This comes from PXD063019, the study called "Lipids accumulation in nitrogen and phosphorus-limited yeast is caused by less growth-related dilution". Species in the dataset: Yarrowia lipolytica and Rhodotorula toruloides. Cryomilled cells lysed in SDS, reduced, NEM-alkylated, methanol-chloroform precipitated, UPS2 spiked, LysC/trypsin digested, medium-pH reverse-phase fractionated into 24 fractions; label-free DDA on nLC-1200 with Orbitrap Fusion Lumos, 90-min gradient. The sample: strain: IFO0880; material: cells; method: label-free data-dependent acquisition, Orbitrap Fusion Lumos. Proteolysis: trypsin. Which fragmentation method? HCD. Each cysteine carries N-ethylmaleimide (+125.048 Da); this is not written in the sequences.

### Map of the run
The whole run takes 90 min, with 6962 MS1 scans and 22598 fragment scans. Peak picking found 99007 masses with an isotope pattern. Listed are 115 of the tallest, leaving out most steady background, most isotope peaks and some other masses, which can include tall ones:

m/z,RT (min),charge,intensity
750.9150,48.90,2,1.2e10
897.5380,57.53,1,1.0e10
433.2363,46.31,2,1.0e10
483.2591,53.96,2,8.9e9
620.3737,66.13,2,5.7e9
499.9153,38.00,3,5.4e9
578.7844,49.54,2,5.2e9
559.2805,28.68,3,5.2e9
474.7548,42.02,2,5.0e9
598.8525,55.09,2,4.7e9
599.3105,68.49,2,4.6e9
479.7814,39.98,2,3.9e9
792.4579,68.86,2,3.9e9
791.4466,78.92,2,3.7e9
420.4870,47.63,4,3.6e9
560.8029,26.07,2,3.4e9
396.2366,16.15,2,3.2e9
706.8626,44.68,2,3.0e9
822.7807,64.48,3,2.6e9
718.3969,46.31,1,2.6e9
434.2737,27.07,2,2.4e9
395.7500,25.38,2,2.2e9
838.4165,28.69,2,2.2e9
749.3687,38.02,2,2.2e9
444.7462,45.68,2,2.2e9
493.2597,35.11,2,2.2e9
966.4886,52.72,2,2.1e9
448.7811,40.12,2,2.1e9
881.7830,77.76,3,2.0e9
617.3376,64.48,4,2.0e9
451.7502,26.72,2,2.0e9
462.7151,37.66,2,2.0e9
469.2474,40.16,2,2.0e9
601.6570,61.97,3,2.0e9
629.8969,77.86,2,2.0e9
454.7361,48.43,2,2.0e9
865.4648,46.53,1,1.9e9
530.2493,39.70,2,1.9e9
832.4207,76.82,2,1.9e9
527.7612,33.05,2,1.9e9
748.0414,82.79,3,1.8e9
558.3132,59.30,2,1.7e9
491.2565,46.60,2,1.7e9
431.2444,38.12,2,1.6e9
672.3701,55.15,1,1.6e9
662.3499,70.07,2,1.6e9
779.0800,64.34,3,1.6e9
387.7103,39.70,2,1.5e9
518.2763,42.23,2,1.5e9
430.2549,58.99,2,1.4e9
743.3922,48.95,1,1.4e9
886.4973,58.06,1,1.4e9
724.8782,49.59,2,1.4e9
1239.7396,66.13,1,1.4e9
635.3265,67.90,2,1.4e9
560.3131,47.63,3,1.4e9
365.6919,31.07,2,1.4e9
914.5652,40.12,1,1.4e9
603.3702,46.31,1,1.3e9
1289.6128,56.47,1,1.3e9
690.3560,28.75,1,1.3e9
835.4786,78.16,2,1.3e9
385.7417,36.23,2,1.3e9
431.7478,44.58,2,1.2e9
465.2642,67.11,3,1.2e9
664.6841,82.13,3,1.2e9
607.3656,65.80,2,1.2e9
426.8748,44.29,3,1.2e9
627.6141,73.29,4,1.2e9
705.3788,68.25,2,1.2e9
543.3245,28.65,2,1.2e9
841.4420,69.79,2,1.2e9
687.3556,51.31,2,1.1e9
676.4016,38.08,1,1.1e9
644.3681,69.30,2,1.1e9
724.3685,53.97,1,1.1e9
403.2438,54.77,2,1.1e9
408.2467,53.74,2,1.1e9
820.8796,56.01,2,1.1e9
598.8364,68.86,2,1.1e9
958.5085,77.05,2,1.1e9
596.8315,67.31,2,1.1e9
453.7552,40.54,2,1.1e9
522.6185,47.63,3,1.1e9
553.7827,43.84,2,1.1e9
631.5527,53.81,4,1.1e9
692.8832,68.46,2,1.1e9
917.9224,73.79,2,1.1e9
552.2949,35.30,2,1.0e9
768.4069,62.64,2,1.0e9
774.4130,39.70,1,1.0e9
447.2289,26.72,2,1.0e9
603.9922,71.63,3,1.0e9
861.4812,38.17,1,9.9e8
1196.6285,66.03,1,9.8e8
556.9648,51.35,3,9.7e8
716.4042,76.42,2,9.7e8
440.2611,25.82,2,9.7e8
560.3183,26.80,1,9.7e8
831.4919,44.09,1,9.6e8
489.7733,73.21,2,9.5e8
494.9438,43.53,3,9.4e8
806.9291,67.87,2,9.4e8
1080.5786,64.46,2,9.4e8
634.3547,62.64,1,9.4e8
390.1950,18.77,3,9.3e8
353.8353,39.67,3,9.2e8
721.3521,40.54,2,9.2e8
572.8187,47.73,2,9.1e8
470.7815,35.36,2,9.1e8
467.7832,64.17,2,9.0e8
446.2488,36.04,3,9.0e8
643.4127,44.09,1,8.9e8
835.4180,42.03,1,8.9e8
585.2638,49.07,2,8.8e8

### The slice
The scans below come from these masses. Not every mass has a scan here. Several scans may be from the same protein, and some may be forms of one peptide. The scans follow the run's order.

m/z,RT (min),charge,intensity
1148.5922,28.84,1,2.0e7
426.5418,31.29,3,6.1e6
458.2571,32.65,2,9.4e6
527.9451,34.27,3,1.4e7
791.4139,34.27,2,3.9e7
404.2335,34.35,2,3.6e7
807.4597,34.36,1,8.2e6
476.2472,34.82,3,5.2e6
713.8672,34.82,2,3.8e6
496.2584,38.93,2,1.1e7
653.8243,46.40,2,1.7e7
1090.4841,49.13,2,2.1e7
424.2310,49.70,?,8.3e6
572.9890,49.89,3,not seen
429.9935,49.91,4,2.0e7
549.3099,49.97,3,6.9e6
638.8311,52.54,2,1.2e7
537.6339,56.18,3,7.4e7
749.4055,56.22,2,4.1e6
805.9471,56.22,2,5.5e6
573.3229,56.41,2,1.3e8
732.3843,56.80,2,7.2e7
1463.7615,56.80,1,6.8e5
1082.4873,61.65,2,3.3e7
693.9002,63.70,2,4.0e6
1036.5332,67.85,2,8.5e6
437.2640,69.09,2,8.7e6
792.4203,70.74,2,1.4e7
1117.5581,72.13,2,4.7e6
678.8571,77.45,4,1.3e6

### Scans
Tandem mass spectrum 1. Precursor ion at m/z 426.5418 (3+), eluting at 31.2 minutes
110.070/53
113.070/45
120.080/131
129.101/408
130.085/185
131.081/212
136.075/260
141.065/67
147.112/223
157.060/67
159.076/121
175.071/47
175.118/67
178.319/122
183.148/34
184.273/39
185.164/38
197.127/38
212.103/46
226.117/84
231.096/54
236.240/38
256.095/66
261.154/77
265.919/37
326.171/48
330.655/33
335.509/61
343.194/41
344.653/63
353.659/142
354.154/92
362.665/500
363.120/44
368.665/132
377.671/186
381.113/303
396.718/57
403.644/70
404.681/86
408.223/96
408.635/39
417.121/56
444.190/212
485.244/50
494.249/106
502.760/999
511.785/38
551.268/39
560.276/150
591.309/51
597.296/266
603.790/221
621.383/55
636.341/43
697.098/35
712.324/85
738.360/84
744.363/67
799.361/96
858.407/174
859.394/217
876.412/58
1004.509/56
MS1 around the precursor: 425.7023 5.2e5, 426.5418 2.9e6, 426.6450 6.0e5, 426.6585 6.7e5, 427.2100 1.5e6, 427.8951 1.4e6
Best match: ASDPDRIDFNK
Match probability: 99%
Annotation: 147.112 -> y1+, 261.154 -> y2+, 131.081 -> y2++, 408.223 -> y3+, 636.341 -> y5+, 396.718 -> y6++, 1004.509 -> y8+, 502.760 -> y8++, 335.509 -> y8+++, 560.276 -> y9++, 603.790 -> y10++, 159.076 -> b2+, 129.101 -> y1-H2O+, 130.085 -> y1-NH3+, 494.249 -> y8-NH3++, 551.268 -> y9-H2O++, 141.065 -> b2-H2O+, 256.095 -> b3-H2O+, 597.296 -> int. PDRID, 744.363 -> int. PDRIDF, 120.080 -> imm(F)

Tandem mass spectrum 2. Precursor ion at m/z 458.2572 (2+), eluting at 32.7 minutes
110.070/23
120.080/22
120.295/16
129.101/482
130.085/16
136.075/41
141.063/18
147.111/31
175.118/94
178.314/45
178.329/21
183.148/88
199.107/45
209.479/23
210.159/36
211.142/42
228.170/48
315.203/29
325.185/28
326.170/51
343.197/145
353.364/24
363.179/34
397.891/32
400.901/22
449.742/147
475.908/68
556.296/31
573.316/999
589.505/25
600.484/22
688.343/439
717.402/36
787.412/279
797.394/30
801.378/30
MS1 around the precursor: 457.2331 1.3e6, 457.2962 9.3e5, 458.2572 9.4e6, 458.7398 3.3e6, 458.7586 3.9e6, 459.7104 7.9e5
Best match: KVDPLGMR
Match probability: 90%
Annotation: 175.118 -> y1+, 363.179 -> y3+, 573.316 -> y5+, 688.343 -> y6+, 787.412 -> y7+, 228.170 -> b2+, 343.197 -> b3+, 210.159 -> b2-H2O+, 211.142 -> b2-NH3+, 325.185 -> b3-H2O+, 326.170 -> b3-NH3+, 315.203 -> a3+, 449.742 -> precursor-NH3++

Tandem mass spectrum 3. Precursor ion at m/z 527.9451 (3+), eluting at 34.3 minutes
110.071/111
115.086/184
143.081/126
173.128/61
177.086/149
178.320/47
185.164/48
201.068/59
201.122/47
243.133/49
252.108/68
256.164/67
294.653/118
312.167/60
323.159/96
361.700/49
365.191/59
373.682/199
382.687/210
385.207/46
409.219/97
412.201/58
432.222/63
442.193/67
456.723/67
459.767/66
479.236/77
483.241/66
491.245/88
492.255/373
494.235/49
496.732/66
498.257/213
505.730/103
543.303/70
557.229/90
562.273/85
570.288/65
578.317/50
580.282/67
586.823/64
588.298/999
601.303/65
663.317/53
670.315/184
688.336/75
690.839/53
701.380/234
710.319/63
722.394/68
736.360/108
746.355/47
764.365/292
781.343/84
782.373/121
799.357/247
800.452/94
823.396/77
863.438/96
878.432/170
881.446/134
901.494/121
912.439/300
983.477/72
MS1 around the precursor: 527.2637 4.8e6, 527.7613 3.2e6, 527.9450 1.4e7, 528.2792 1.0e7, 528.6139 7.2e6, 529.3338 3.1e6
Best match: HNINTTTVIPSQEK
Match probability: 99%
Annotation: 491.245 -> y4+, 588.298 -> y5+, 294.653 -> y5++, 701.380 -> y6+, 800.452 -> y7+, 901.494 -> y8+, 252.108 -> b2+, 365.191 -> b3+, 479.236 -> b4+, 580.282 -> b5+, 782.373 -> b7+, 881.446 -> b8+, 570.288 -> y5-H2O+, 562.273 -> b5-H2O+, 663.317 -> b6-H2O+, 764.365 -> b7-H2O+, 382.687 -> b7-H2O++, 863.438 -> b8-H2O+, 432.222 -> b8-H2O++, 173.128 -> int. TV-CO, 201.122 -> int. TV, 442.193 -> int. PSQE, 110.071 -> imm(H)

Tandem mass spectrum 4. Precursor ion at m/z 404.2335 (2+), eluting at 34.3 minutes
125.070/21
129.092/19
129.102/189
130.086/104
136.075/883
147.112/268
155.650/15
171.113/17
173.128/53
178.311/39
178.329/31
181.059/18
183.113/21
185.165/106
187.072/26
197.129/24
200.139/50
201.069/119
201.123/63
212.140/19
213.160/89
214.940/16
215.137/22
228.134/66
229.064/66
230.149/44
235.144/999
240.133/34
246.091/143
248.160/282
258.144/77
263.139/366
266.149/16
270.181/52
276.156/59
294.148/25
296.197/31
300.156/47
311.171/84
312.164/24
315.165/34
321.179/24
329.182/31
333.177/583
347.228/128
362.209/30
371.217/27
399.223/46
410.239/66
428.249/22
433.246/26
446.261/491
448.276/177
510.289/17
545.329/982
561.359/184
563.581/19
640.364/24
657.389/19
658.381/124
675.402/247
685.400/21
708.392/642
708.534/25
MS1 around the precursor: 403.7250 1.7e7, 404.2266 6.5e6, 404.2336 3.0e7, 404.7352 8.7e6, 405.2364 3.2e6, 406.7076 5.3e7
Best match: VYVIGEK
Match probability: 99%
Annotation: 147.112 -> y1+, 276.156 -> y2+, 333.177 -> y3+, 446.261 -> y4+, 545.329 -> y5+, 708.392 -> y6+, 263.139 -> b2+, 362.209 -> b3+, 129.102 -> y1-H2O+, 130.086 -> y1-NH3+, 258.144 -> y2-H2O+, 315.165 -> y3-H2O+, 428.249 -> y4-H2O+, 235.144 -> a2+, 171.113 -> int. IG, 185.165 -> int. VI-CO, 187.072 -> int. GE, 213.160 -> int. VI, 270.181 -> int. VIG, 300.156 -> int. IGE, 399.223 -> int. VIGE, 433.246 -> int. YVIG, 136.075 -> imm(Y)
Probably mixed in: MNLTVTK, charge 2, m/z 403.73; its peaks: 246.091 -> b2+, 248.160 -> y2+, 347.228 -> y3+, 448.276 -> y4+, 561.359 -> y5+, 675.402 -> y6+

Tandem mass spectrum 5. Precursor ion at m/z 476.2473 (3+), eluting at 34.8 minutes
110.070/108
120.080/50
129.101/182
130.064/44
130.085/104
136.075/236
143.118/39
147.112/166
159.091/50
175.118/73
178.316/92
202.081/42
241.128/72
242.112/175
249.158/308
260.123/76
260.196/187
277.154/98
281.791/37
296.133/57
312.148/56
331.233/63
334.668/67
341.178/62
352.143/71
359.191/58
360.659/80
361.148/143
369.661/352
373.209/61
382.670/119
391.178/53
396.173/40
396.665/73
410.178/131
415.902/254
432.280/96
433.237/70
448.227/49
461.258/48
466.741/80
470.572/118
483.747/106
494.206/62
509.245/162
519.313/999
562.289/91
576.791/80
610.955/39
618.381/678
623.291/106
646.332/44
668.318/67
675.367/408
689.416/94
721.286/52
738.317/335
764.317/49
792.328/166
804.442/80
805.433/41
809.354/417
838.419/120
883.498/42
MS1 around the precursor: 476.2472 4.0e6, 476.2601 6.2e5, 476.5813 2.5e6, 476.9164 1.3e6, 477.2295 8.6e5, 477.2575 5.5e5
Best match: TGHNVNDAVSTALK
Match probability: 99%
Annotation: 147.112 -> y1+, 260.196 -> y2+, 331.233 -> y3+, 432.280 -> y4+, 519.313 -> y5+, 618.381 -> y6+, 689.416 -> y7+, 804.442 -> y8+, 296.133 -> b3+, 410.178 -> b4+, 509.245 -> b5+, 623.291 -> b6+, 312.148 -> b6++, 738.317 -> b7+, 369.661 -> b7++, 809.354 -> b8+, 129.101 -> y1-H2O+, 130.085 -> y1-NH3+, 721.286 -> b7-NH3+, 360.659 -> b7-H2O++, 361.148 -> b7-NH3++, 792.328 -> b8-NH3+, 396.173 -> b8-H2O++, 396.665 -> b8-NH3++, 470.572 -> precursor-NH3+++, 242.112 -> int. STA-H2O, 260.123 -> int. STA, 359.191 -> int. AVST, 373.209 -> int. STAL, 110.070 -> imm(H)

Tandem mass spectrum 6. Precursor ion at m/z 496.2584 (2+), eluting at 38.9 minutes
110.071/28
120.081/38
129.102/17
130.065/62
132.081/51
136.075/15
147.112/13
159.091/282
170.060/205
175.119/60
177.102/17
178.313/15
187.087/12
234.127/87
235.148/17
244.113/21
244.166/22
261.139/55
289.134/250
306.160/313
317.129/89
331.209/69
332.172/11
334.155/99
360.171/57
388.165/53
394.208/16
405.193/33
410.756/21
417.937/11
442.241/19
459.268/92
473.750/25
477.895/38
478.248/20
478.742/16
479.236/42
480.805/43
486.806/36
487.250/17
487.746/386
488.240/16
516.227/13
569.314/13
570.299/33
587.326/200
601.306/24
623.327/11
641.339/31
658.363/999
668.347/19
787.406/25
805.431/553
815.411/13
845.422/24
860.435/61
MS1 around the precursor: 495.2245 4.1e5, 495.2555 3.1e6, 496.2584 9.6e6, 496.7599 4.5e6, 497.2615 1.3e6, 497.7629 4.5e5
Best match: WFAQQGVR
Match probability: 99%
Annotation: 175.119 -> y1+, 331.209 -> y3+, 459.268 -> y4+, 587.326 -> y5+, 658.363 -> y6+, 805.431 -> y7+, 334.155 -> b2+, 405.193 -> b3+, 442.241 -> y4-NH3+, 570.299 -> y5-NH3+, 641.339 -> y6-NH3+, 516.227 -> b4-NH3+, 306.160 -> a2+, 487.250 -> precursor-H2O++, 487.746 -> precursor-NH3++, 120.081 -> imm(F), 159.091 -> imm(W)

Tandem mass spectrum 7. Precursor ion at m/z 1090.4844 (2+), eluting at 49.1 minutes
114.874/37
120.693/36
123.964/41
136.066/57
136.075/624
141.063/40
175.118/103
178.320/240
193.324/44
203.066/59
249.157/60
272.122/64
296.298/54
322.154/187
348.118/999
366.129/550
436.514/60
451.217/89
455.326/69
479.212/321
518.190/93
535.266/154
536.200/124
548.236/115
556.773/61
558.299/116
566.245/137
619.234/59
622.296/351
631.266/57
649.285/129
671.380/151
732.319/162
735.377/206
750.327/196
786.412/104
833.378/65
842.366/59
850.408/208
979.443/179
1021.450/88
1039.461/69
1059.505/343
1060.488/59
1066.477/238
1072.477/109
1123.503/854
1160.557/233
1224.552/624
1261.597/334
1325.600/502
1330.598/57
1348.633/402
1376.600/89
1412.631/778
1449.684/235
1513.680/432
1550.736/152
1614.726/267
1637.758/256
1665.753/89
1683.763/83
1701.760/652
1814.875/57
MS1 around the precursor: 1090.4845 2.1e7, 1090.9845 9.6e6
Best match: DSYISTTSTTGSEDLSNVM(+15.99)R
Match probability: 99%
Annotation: 175.118 -> y1+, 322.154 -> y2+, 535.266 -> y4+, 622.296 -> y5+, 735.377 -> y6+, 850.408 -> y7+, 979.443 -> y8+, 1066.477 -> y9+, 1123.503 -> y10+, 1224.552 -> y11+, 1325.600 -> y12+, 1412.631 -> y13+, 1513.680 -> y14+, 1614.726 -> y15+, 1701.760 -> y16+, 203.066 -> b2+, 366.129 -> b3+, 479.212 -> b4+, 566.245 -> b5+, 558.299 -> y5-CH4SO+, 671.380 -> y6-CH4SO+, 786.412 -> y7-CH4SO+, 833.378 -> y7-NH3+, 1059.505 -> y10-CH4SO+, 1160.557 -> y11-CH4SO+, 1261.597 -> y12-CH4SO+, 1348.633 -> y13-CH4SO+, 1449.684 -> y14-CH4SO+, 1550.736 -> y15-CH4SO+, 1637.758 -> y16-CH4SO+, 348.118 -> b3-H2O+, 548.236 -> b5-H2O+, 649.285 -> b6-H2O+, 750.327 -> b7-H2O+, 1039.461 -> b10-H2O+, 451.217 -> a4+, 136.075 -> imm(Y)

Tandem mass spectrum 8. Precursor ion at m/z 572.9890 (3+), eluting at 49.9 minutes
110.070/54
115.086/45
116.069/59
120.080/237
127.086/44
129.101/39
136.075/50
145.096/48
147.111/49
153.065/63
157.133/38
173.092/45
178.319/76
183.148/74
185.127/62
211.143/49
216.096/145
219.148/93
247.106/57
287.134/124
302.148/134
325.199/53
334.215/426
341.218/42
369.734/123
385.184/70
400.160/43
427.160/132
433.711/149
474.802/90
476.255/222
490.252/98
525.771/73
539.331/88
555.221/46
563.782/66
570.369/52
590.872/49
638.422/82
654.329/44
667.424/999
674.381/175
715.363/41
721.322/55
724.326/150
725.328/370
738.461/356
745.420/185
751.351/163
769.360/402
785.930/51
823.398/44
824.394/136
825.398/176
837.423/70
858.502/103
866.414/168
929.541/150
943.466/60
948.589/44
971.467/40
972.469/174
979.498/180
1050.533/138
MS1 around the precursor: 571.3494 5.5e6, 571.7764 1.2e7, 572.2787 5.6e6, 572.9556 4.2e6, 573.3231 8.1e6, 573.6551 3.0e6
Best match: AGLQHFDPLAPARPVK
Match probability: 99%
Annotation: 147.111 -> y1+, 570.369 -> y5+, 667.424 -> y6+, 334.215 -> y6++, 738.461 -> y7+, 369.734 -> y7++, 948.589 -> y9+, 474.802 -> y9++, 674.381 -> y12++, 654.329 -> b6+, 769.360 -> b7+, 385.184 -> b7++, 866.414 -> b8+, 433.711 -> b8++, 979.498 -> b9+, 490.252 -> b9++, 1050.533 -> b10+, 525.771 -> b10++, 785.930 -> b15++, 129.101 -> y1-H2O+, 751.351 -> b7-H2O+, 157.133 -> int. LA-CO, 183.148 -> int. PL-CO, 185.127 -> int. LA, 211.143 -> int. PL, 325.199 -> int. PAR, 400.160 -> int. HFD, 110.070 -> imm(H), 120.080 -> imm(F)

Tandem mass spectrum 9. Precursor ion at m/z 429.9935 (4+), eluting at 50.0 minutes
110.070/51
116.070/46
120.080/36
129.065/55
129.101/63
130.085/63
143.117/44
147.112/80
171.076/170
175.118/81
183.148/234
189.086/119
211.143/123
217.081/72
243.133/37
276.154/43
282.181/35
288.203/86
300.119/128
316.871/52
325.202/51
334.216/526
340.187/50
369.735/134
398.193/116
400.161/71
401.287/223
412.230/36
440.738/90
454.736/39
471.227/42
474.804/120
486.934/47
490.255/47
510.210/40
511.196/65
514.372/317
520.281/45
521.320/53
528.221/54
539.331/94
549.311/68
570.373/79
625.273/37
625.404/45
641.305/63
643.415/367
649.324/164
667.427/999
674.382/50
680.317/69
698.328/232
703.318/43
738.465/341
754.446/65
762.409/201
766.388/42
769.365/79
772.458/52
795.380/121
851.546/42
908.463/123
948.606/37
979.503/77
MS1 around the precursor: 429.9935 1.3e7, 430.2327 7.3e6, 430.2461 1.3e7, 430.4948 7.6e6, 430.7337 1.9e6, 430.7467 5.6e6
Same neutral mass as scan 8, at another charge and at about the same time. Recurring here: that scan's y5+, y6+, y6++, y7+, y7++, y9+, y9++ and y12++.
Best match: AGLQHFDPLAPARPVK
Match probability: 99%
Annotation: 147.112 -> y1+, 570.373 -> y5+, 667.427 -> y6+, 334.216 -> y6++, 738.465 -> y7+, 369.735 -> y7++, 851.546 -> y8+, 948.606 -> y9+, 474.804 -> y9++, 316.871 -> y9+++, 674.382 -> y12++, 549.311 -> y15+++, 129.065 -> b2+, 769.365 -> b7+, 979.503 -> b9+, 490.255 -> b9++, 129.101 -> y1-H2O+, 130.085 -> y1-NH3+, 183.148 -> int. PL-CO, 211.143 -> int. PL, 282.181 -> int. PLA, 325.202 -> int. PAR, 400.161 -> int. HFD, 521.320 -> int. PARPV, 528.221 -> int. QHFD, 110.070 -> imm(H), 120.080 -> imm(F)

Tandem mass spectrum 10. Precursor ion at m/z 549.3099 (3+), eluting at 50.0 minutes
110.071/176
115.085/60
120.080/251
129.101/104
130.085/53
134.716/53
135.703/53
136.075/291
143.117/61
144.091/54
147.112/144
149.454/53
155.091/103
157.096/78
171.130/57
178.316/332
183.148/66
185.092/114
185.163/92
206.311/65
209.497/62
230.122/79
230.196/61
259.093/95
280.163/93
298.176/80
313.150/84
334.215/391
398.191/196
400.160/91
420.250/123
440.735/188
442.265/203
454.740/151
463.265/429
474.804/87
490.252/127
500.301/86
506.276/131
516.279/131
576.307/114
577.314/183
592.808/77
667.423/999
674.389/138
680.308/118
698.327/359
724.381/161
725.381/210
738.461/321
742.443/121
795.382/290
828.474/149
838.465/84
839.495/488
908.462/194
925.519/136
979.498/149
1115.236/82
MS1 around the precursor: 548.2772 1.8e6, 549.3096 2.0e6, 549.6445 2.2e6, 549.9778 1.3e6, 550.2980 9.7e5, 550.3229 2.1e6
Compared with scan 9, this peptide measures about 71.04 Da lighter. The peaks in common include scan 9's y1+, y6+, y6++, y7+, y9++ and y12++. Moved by the same mass, divided by the ion's charge: that scan's b7+ to 698.327 (b6+ here), b9+ to 908.462 (b8+ here), b9++ to 454.740 (b8++ here).
Best match: GLQHFDPLAPARPVK
Match probability: 90%
Annotation: 147.112 -> y1+, 667.423 -> y6+, 334.215 -> y6++, 738.461 -> y7+, 474.804 -> y9++, 674.389 -> y12++, 698.327 -> b6+, 795.382 -> b7+, 398.191 -> b7++, 908.462 -> b8+, 454.740 -> b8++, 979.498 -> b9+, 490.252 -> b9++, 129.101 -> y1-H2O+, 130.085 -> y1-NH3+, 680.308 -> b6-H2O+, 143.117 -> a2+, 400.160 -> int. HFD, 110.071 -> imm(H), 120.080 -> imm(F)

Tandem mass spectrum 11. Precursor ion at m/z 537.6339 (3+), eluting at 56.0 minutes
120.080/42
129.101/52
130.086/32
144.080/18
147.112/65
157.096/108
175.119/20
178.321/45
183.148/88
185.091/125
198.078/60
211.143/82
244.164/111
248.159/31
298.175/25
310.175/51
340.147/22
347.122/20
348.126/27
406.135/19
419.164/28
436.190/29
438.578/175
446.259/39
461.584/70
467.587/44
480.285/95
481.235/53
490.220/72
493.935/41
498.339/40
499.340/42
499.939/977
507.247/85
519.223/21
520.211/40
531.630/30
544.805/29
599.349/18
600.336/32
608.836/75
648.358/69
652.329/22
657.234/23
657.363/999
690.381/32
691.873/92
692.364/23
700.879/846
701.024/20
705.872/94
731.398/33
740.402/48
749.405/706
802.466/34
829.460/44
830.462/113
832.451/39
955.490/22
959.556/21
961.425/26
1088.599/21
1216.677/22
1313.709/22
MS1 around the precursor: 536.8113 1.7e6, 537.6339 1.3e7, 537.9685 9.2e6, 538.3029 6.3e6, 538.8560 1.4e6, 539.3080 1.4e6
Best match: LPSPQELRPFPTTK
Match probability: 99%
Annotation: 147.112 -> y1+, 248.159 -> y2+, 446.259 -> y4+, 690.381 -> y6+, 959.556 -> y8+, 480.285 -> y8++, 1088.599 -> y9+, 544.805 -> y9++, 1216.677 -> y10+, 608.836 -> y10++, 1313.709 -> y11+, 657.363 -> y11++, 438.578 -> y11+++, 700.879 -> y12++, 467.587 -> y12+++, 749.405 -> y13++, 499.939 -> y13+++, 211.143 -> b2+, 298.175 -> b3+, 652.329 -> b6+, 129.101 -> y1-H2O+, 130.086 -> y1-NH3+, 829.460 -> y7-NH3+, 648.358 -> y11-H2O++, 691.873 -> y12-H2O++, 692.364 -> y12-NH3++, 740.402 -> y13-H2O++, 183.148 -> a2+, 531.630 -> precursor-H2O+++, 157.096 -> int. PS-CO, 185.091 -> int. PS, 120.080 -> imm(F)

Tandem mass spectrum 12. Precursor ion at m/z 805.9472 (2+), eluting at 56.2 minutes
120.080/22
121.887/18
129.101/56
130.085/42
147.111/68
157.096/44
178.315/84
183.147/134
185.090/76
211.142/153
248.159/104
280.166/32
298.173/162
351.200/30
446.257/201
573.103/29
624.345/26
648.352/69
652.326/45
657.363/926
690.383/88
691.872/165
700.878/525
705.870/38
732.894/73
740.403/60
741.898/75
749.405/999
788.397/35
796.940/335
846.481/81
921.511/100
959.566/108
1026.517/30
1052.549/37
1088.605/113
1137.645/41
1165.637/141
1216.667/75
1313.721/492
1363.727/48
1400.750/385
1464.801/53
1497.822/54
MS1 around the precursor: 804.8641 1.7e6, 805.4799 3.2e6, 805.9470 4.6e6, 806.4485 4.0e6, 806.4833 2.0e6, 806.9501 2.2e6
The same neutral mass as scan 11, in a different charge state and at about the same time. Recurring here: scan 11's y6+, y8+, y9+, y10+, y11+, y11++, y12++ and y13++.
Best match: LPSPQELRPFPTTK
Match probability: 99%
Annotation: 147.111 -> y1+, 248.159 -> y2+, 446.257 -> y4+, 690.383 -> y6+, 846.481 -> y7+, 959.566 -> y8+, 1088.605 -> y9+, 1216.667 -> y10+, 1313.721 -> y11+, 657.363 -> y11++, 1400.750 -> y12+, 700.878 -> y12++, 1497.822 -> y13+, 749.405 -> y13++, 211.142 -> b2+, 298.173 -> b3+, 652.326 -> b6+, 921.511 -> b8+, 1165.637 -> b10+, 1363.727 -> b12+, 1464.801 -> b13+, 732.894 -> b13++, 129.101 -> y1-H2O+, 130.085 -> y1-NH3+, 648.352 -> y11-H2O++, 691.872 -> y12-H2O++, 740.403 -> y13-H2O++, 280.166 -> b3-H2O+, 183.147 -> a2+, 1137.645 -> a10+, 796.940 -> precursor-H2O++, 157.096 -> int. PS-CO, 185.090 -> int. PS, 624.345 -> int. PQELR, 120.080 -> imm(F)

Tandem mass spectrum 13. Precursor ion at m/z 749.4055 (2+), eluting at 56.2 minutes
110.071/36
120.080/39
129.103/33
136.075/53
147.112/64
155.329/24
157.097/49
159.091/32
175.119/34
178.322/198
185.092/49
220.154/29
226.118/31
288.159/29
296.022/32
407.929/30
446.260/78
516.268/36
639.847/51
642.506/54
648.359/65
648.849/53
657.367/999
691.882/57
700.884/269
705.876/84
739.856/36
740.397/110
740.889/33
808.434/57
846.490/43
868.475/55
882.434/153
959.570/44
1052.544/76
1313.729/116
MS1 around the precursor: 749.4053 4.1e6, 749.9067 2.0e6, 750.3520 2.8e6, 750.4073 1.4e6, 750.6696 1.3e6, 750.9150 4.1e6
Relative to scan 12, the neutral mass is about 113.08 Da lighter. The two peak together, so the shorter may have broken off the longer in the ion source. Shared peaks include that scan's y1+, y4+, y7+, y8+, y11+, y11++ and y12++. Shifted by that mass: scan 12's b3+ to 185.092 (b2+ here), b8+ to 808.434 (b7+ here), b10+ to 1052.544 (b9+ here).
Best match: PSPQELRPFPTTK
Match probability: 99%
Annotation: 147.112 -> y1+, 446.260 -> y4+, 846.490 -> y7+, 959.570 -> y8+, 1313.729 -> y11+, 657.367 -> y11++, 700.884 -> y12++, 185.092 -> b2+, 808.434 -> b7+, 1052.544 -> b9+, 129.103 -> y1-H2O+, 648.359 -> y11-H2O++, 648.849 -> y11-NH3++, 691.882 -> y12-H2O++, 157.097 -> a2+, 740.397 -> precursor-H2O++, 740.889 -> precursor-NH3++, 226.118 -> int. PQ, 120.080 -> imm(F)

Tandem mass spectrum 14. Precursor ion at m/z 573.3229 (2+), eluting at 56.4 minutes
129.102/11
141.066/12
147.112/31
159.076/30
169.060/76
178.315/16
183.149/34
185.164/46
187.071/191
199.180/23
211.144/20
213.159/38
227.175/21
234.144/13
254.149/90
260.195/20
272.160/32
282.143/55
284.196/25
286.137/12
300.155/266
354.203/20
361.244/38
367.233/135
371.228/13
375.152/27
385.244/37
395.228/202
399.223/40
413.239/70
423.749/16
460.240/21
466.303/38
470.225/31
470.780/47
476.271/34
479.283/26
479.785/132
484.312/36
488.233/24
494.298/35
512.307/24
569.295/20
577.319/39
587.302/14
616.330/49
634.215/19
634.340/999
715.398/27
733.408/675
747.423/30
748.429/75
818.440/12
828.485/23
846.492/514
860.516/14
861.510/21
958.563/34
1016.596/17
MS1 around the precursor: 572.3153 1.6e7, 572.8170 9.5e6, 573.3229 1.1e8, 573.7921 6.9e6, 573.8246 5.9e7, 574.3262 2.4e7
Best match: EGILVGTDTLK
Match probability: 99%
Annotation: 147.112 -> y1+, 260.195 -> y2+, 361.244 -> y3+, 476.271 -> y4+, 577.319 -> y5+, 634.340 -> y6+, 733.408 -> y7+, 846.492 -> y8+, 423.749 -> y8++, 1016.596 -> y10+, 187.071 -> b2+, 300.155 -> b3+, 413.239 -> b4+, 512.307 -> b5+, 129.102 -> y1-H2O+, 616.330 -> y6-H2O+, 715.398 -> y7-H2O+, 828.485 -> y8-H2O+, 169.060 -> b2-H2O+, 282.143 -> b3-H2O+, 395.228 -> b4-H2O+, 494.298 -> b5-H2O+, 159.076 -> a2+, 272.160 -> a3+, 385.244 -> a4+, 484.312 -> a5+, 185.164 -> int. LV-CO, 199.180 -> int. IL-CO, 213.159 -> int. LV, 227.175 -> int. IL, 284.196 -> int. GIL, 371.228 -> int. LVGT, 375.152 -> int. GTDT

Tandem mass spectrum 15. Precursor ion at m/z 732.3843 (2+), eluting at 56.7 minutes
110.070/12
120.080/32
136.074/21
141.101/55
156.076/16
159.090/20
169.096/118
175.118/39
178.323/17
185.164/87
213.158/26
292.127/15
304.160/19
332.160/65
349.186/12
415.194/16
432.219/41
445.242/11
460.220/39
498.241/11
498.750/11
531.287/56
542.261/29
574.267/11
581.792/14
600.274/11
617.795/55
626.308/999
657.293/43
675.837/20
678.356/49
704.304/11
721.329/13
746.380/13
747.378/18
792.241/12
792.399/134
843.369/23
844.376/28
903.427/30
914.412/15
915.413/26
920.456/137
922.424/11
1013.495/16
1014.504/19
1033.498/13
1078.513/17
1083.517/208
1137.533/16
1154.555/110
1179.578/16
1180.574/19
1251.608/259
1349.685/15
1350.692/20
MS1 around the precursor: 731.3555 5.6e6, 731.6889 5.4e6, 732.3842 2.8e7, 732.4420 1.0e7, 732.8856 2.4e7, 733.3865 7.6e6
Best match: LVPAYQNFVQER
Match probability: 99%
Annotation: 175.118 -> y1+, 304.160 -> y2+, 432.219 -> y3+, 531.287 -> y4+, 678.356 -> y5+, 792.399 -> y6+, 920.456 -> y7+, 1083.517 -> y8+, 542.261 -> y8++, 1154.555 -> y9+, 1251.608 -> y10+, 626.308 -> y10++, 675.837 -> y11++, 213.158 -> b2+, 415.194 -> y3-NH3+, 903.427 -> y7-NH3+, 1137.533 -> y9-NH3+, 617.795 -> y10-NH3++, 185.164 -> a2+, 141.101 -> int. PA-CO, 169.096 -> int. PA, 292.127 -> int. YQ, 332.160 -> int. PAY, 460.220 -> int. PAYQ, 721.329 -> int. PAYQNF, 120.080 -> imm(F), 136.074 -> imm(Y)

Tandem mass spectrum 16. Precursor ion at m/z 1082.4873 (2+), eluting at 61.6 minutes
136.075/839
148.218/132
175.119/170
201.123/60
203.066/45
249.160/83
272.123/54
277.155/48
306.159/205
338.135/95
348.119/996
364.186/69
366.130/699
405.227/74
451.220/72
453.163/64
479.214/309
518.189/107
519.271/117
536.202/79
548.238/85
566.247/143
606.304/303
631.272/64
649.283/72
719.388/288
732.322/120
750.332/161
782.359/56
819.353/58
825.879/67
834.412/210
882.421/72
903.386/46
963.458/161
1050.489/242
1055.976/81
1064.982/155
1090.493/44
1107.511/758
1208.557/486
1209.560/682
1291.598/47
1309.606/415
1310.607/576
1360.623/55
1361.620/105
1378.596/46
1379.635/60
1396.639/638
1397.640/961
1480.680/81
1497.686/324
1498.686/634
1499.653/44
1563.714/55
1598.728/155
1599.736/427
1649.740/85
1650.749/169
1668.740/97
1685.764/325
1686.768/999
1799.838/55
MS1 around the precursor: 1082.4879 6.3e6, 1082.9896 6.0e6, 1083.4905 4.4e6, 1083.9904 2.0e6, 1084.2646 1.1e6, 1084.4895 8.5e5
Relative to scan 7, the neutral mass is about 15.99 Da lighter. Shared peaks include that scan's b2+, b3+, b4+, b5+ and y1+. Moved by the same mass: scan 7's y2+ to 306.159, y4+ to 519.271, y5+ to 606.304, y6+ to 719.388, y7+ to 834.412.
Best match: DSYISTTSTTGSEDLSNVMR
Match probability: 99%
Annotation: 175.119 -> y1+, 306.159 -> y2+, 405.227 -> y3+, 519.271 -> y4+, 606.304 -> y5+, 719.388 -> y6+, 834.412 -> y7+, 963.458 -> y8+, 1050.489 -> y9+, 1107.511 -> y10+, 1208.557 -> y11+, 1309.606 -> y12+, 1396.639 -> y13+, 1497.686 -> y14+, 1598.728 -> y15+, 1685.764 -> y16+, 203.066 -> b2+, 366.130 -> b3+, 479.214 -> b4+, 566.247 -> b5+, 1090.493 -> y10-NH3+, 1291.598 -> y12-H2O+, 1668.740 -> y16-NH3+, 348.119 -> b3-H2O+, 548.238 -> b5-H2O+, 649.283 -> b6-H2O+, 750.332 -> b7-H2O+, 338.135 -> a3+, 451.220 -> a4+, 201.123 -> int. IS, 249.160 -> int. YI-CO, 277.155 -> int. YI, 364.186 -> int. SYI, 136.075 -> imm(Y), 1209.560 -> y11+ isotope, 1310.607 -> y12+ isotope, 1397.640 -> y13+ isotope

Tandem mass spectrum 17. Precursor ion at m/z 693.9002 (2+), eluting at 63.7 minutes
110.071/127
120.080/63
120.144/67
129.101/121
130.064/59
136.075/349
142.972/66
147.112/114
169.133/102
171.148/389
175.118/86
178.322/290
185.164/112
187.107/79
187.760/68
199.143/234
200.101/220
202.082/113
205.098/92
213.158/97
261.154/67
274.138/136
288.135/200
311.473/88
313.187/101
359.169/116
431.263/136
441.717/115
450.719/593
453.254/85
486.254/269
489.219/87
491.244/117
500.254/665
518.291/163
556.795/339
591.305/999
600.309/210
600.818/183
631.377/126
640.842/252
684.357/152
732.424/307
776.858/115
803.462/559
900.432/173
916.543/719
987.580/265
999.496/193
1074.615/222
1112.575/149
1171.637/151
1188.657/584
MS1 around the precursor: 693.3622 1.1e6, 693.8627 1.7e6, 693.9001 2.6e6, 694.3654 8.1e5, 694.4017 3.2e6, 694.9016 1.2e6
Best match: VVNSALATLSGLNK
Match probability: 99%
Annotation: 147.112 -> y1+, 261.154 -> y2+, 431.263 -> y4+, 518.291 -> y5+, 631.377 -> y6+, 732.424 -> y7+, 803.462 -> y8+, 916.543 -> y9+, 987.580 -> y10+, 1074.615 -> y11+, 1188.657 -> y12+, 199.143 -> b2+, 313.187 -> b3+, 129.101 -> y1-H2O+, 1171.637 -> y12-NH3+, 171.148 -> a2+

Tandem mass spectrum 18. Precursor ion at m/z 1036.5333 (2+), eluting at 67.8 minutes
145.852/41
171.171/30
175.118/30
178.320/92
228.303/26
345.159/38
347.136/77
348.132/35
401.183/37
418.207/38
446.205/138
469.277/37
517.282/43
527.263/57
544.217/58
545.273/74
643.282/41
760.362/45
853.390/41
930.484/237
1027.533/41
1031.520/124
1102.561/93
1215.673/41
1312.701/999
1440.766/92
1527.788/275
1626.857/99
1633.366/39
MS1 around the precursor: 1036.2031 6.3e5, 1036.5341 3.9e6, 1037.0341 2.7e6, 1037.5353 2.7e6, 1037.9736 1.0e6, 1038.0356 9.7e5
Best match: TGGMVVSQPLATPQMSIAGAR
Match probability: 99%
Annotation: 175.118 -> y1+, 930.484 -> y9+, 1031.520 -> y10+, 1102.561 -> y11+, 1312.701 -> y13+, 1440.766 -> y14+, 1527.788 -> y15+, 1626.857 -> y16+, 347.136 -> b4+, 446.205 -> b5+, 545.273 -> b6+, 760.362 -> b8+, 527.263 -> b6-H2O+, 418.207 -> a5+, 517.282 -> a6+, 1027.533 -> precursor-H2O++, 345.159 -> int. GGMV

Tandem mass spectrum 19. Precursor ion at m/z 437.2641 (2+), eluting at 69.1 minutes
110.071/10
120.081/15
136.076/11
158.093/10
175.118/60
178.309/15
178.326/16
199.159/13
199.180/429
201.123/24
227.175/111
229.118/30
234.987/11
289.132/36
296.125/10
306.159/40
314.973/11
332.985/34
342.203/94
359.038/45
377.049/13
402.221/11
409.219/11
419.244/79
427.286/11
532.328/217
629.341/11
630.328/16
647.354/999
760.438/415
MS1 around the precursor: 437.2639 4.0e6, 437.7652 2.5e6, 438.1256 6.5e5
Best match: ILDLIMR
Match probability: 99%
Annotation: 175.118 -> y1+, 306.159 -> y2+, 419.244 -> y3+, 532.328 -> y4+, 647.354 -> y5+, 760.438 -> y6+, 227.175 -> b2+, 342.203 -> b3+, 158.093 -> y1-NH3+, 289.132 -> y2-NH3+, 402.221 -> y3-NH3+, 629.341 -> y5-H2O+, 630.328 -> y5-NH3+, 199.180 -> a2+, 201.123 -> int. LD-CO, 229.118 -> int. LD

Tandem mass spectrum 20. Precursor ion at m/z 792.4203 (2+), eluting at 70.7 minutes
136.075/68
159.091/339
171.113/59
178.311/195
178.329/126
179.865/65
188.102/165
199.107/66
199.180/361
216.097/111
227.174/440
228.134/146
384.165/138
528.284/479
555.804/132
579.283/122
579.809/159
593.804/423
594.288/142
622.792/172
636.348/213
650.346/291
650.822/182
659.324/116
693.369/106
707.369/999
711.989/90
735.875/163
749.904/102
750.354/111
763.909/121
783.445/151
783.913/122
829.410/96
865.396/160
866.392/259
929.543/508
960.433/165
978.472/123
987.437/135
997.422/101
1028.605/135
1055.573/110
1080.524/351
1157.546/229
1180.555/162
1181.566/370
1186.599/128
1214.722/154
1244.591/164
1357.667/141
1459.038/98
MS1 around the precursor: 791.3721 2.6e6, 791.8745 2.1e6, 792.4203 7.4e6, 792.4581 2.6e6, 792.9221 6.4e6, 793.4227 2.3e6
Best match: unknown

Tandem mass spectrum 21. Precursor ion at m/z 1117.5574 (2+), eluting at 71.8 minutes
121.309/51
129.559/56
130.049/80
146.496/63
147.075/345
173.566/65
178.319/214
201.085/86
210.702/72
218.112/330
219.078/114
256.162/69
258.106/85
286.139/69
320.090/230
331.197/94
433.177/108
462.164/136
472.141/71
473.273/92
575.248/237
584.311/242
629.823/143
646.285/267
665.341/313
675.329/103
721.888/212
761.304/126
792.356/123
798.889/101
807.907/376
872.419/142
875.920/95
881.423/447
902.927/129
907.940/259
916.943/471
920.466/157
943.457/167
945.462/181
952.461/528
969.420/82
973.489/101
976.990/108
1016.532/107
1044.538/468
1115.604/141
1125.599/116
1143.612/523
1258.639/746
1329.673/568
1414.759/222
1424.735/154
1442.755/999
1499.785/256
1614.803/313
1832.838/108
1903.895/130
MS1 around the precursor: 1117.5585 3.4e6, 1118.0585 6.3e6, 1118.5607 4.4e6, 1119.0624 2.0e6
Best match: EGAVARPTYVVDALGDM(+15.99)AALAQ
Match probability: 99%
Annotation: 147.075 -> y1+, 218.112 -> y2+, 331.197 -> y3+, 473.273 -> y5+, 792.356 -> y8+, 258.106 -> b3+, 584.311 -> b6+, 945.462 -> b9+, 1044.538 -> b10+, 1143.612 -> b11+, 1258.639 -> b12+, 629.823 -> b12++, 1329.673 -> b13+, 665.341 -> b13++, 1442.755 -> b14+, 721.888 -> b14++, 1499.785 -> b15+, 1614.803 -> b16+, 807.907 -> b16++, 881.423 -> b17++, 916.943 -> b18++, 1903.895 -> b19+, 952.461 -> b19++, 130.049 -> y1-NH3+, 201.085 -> y2-NH3+, 1125.599 -> b11-H2O+, 1424.735 -> b14-H2O+, 872.419 -> b17-H2O++, 907.940 -> b18-H2O++, 943.457 -> b19-H2O++, 1414.759 -> a14+, 219.078 -> int. M(+15.99)A, 256.162 -> int. AAL, 286.139 -> int. VDA, 320.090 -> int. GDM(+15.99), 433.177 -> int. LGDM(+15.99), 675.329 -> int. PTYVVD

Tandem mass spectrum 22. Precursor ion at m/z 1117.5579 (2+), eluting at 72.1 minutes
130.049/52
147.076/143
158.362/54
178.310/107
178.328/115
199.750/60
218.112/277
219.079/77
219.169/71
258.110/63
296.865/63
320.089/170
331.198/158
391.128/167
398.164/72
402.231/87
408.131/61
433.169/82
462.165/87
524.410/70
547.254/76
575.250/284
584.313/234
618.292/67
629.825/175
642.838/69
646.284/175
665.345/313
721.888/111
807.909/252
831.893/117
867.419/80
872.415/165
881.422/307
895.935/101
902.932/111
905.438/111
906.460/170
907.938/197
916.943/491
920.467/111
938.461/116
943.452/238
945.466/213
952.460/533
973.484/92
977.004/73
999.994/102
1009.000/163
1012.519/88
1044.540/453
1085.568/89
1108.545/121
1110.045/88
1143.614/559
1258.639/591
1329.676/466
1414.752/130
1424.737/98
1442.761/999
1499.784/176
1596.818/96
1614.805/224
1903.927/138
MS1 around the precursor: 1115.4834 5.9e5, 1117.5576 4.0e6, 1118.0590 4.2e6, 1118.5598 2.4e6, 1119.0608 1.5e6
Same precursor as scan 21 and at about the same time. Recurring here: that scan's b16++, b17++, b18++, b19+, b19++, y1+, y2+ and y3+.
Best match: EGAVARPTYVVDALGDM(+15.99)AALAQ
Match probability: 99%
Annotation: 147.076 -> y1+, 218.112 -> y2+, 331.198 -> y3+, 402.231 -> y4+, 905.438 -> y9+, 258.110 -> b3+, 584.313 -> b6+, 945.466 -> b9+, 1044.540 -> b10+, 1143.614 -> b11+, 1258.639 -> b12+, 629.825 -> b12++, 1329.676 -> b13+, 665.345 -> b13++, 1442.761 -> b14+, 721.888 -> b14++, 1499.784 -> b15+, 1614.805 -> b16+, 807.909 -> b16++, 881.422 -> b17++, 916.943 -> b18++, 1903.927 -> b19+, 952.460 -> b19++, 1009.000 -> b20++, 130.049 -> y1-NH3+, 1424.737 -> b14-H2O+, 1596.818 -> b16-H2O+, 872.415 -> b17-H2O++, 907.938 -> b18-H2O++, 943.452 -> b19-H2O++, 999.994 -> b20-H2O++, 1108.545 -> precursor-H2O++, 219.079 -> int. M(+15.99)A, 320.089 -> int. GDM(+15.99), 391.128 -> int. GDM(+15.99)A

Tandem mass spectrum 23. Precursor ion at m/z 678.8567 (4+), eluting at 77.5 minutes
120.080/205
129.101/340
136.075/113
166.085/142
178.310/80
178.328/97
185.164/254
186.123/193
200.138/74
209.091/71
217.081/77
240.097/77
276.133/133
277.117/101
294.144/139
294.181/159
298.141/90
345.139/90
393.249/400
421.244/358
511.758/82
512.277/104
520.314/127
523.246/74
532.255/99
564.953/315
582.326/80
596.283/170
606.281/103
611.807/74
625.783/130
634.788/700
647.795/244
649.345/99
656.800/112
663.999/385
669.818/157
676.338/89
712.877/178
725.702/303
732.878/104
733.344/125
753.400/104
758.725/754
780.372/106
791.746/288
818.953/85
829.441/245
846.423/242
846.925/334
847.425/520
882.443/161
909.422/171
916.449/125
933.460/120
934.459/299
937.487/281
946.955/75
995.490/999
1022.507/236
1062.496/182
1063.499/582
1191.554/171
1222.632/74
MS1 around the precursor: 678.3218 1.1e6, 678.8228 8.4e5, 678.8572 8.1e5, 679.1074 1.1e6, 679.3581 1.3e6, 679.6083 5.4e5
Best match: EPLVVGKPEAPMLESIIEMHHLDK
Match probability: 99%
Annotation: 512.277 -> y4+, 649.345 -> y5+, 909.422 -> y7+, 1022.507 -> y8+, 511.758 -> y8++, 1222.632 -> y10+, 676.338 -> y11++, 732.878 -> y12++, 846.925 -> y14++, 564.953 -> y14+++, 882.443 -> y15++, 995.490 -> y17++, 663.999 -> y17+++, 725.702 -> y19+++, 758.725 -> y20+++, 791.746 -> y21+++, 829.441 -> y22+++, 129.101 -> y1-H2O+, 209.091 -> b2-H2O+, 421.244 -> b4-H2O+, 520.314 -> b5-H2O+, 186.123 -> int. GK, 217.081 -> int. ES, 298.141 -> int. PEA, 847.425 -> y14++ isotope

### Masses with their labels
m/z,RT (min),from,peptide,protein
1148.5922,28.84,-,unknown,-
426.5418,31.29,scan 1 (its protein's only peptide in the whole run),ASDPDRIDFNK,Glycosyltransferase family 49 protein (A0A0K3CH86) (rests on one peptide)
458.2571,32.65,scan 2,KVDPLGMR,dynamin GTPase (A0A0K3CRS7)
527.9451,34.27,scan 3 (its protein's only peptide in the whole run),HNINTTTVIPSQEK,Mitochondrial import inner membrane translocase subunit Tim21 (A0A0K3CSF6) (rests on one peptide)
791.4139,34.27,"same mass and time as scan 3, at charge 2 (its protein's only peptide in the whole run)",HNINTTTVIPSQEK,Mitochondrial import inner membrane translocase subunit Tim21 (A0A0K3CSF6) (rests on one peptide)
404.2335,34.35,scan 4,VYVIGEK,4-nitrophenylphosphatase (A0A0K3CBM4)
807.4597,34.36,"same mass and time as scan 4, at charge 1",VYVIGEK,4-nitrophenylphosphatase (A0A0K3CBM4)
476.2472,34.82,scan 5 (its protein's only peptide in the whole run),TGHNVNDAVSTALK,Mitochondrial import inner membrane translocase subunit TIM44 (A0A061AEZ6) (rests on one peptide)
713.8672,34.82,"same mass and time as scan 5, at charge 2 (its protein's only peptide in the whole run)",TGHNVNDAVSTALK,Mitochondrial import inner membrane translocase subunit TIM44 (A0A061AEZ6) (rests on one peptide)
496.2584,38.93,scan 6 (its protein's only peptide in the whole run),WFAQQGVR,BY PROTMAP: gi|647398886|emb|CDR43153.1| RHTO0S07e08900g1_1 [Rhodosporidium toruloides] (A0A0K3CGG3) (rests on one peptide)
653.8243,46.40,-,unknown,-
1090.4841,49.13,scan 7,DSYISTTSTTGSEDLSNVM(+15.99)R,BY PROTMAP: gi|472588017|gb|EMS25513.1| PH domain containing protein [Rhodosporidium toruloides NP11] gi|647401479|emb|CDR47744.1| RHTO0S15e01442g1_1 [Rhodosporidium toruloides] (A0A0K3CH19)
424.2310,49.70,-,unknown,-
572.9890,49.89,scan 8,AGLQHFDPLAPARPVK,Alpha N-terminal protein methyltransferase 1 (A0A0K3CDR4)
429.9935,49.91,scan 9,AGLQHFDPLAPARPVK,Alpha N-terminal protein methyltransferase 1 (A0A0K3CDR4)
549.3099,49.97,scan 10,GLQHFDPLAPARPVK,Alpha N-terminal protein methyltransferase 1 (A0A0K3CDR4)
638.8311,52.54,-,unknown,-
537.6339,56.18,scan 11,LPSPQELRPFPTTK,Ribosome biogenesis protein ERB1 (A0A0K3CPA1)
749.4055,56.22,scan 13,PSPQELRPFPTTK,Ribosome biogenesis protein ERB1 (A0A0K3CPA1)
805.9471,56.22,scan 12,LPSPQELRPFPTTK,Ribosome biogenesis protein ERB1 (A0A0K3CPA1)
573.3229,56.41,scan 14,EGILVGTDTLK,dynamin GTPase (A0A0K3CRS7)
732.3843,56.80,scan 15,LVPAYQNFVQER,Ribosome biogenesis protein ERB1 (A0A0K3CPA1)
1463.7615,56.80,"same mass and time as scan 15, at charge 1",LVPAYQNFVQER,Ribosome biogenesis protein ERB1 (A0A0K3CPA1)
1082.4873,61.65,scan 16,DSYISTTSTTGSEDLSNVMR,BY PROTMAP: gi|472588017|gb|EMS25513.1| PH domain containing protein [Rhodosporidium toruloides NP11] gi|647401479|emb|CDR47744.1| RHTO0S15e01442g1_1 [Rhodosporidium toruloides] (A0A0K3CH19)
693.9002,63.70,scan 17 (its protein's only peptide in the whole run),VVNSALATLSGLNK,separase (A0A2T0AFF9) (rests on one peptide)
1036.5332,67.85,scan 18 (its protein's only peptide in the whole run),TGGMVVSQPLATPQMSIAGAR,PLAC8 family-domain containing protein (A0A0K3CHS1) (rests on one peptide)
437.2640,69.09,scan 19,ILDLIMR,tRNA nucleotidyltransferase (A0A2T0AHJ2)
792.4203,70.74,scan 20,unknown,-
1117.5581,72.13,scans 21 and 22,EGAVARPTYVVDALGDM(+15.99)AALAQ,4-nitrophenylphosphatase (A0A0K3CBM4)
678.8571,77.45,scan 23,EPLVVGKPEAPMLESIIEMHHLDK,4-nitrophenylphosphatase (A0A0K3CBM4)

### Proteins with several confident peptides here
- Scans 2 and 14: 2 peptides of dynamin GTPase (FGENESH: predicted gene_16.92, A0A0K3CRS7). These scans cover residues 413-420 and 501-511 of its 950 residues.
- Scans 4, 21, 22 and 23: 3 peptides of 4-nitrophenylphosphatase (FGENESH: predicted gene_3.257, A0A0K3CBM4). These scans cover residues 106-112, 215-238 and 278-299 of its 299 residues.
- Scans 8, 9 and 10: 2 peptides of Alpha N-terminal protein methyltransferase 1 (FGENESH: predicted gene_7.110, A0A0K3CDR4). These scans cover residues 142-157 of its 304 residues.
- Scans 11, 12, 13 and 15: 3 peptides of Ribosome biogenesis protein ERB1 (FGENESH: predicted gene_12.301, A0A0K3CPA1). These scans cover residues 449-460 and 492-505 of its 865 residues.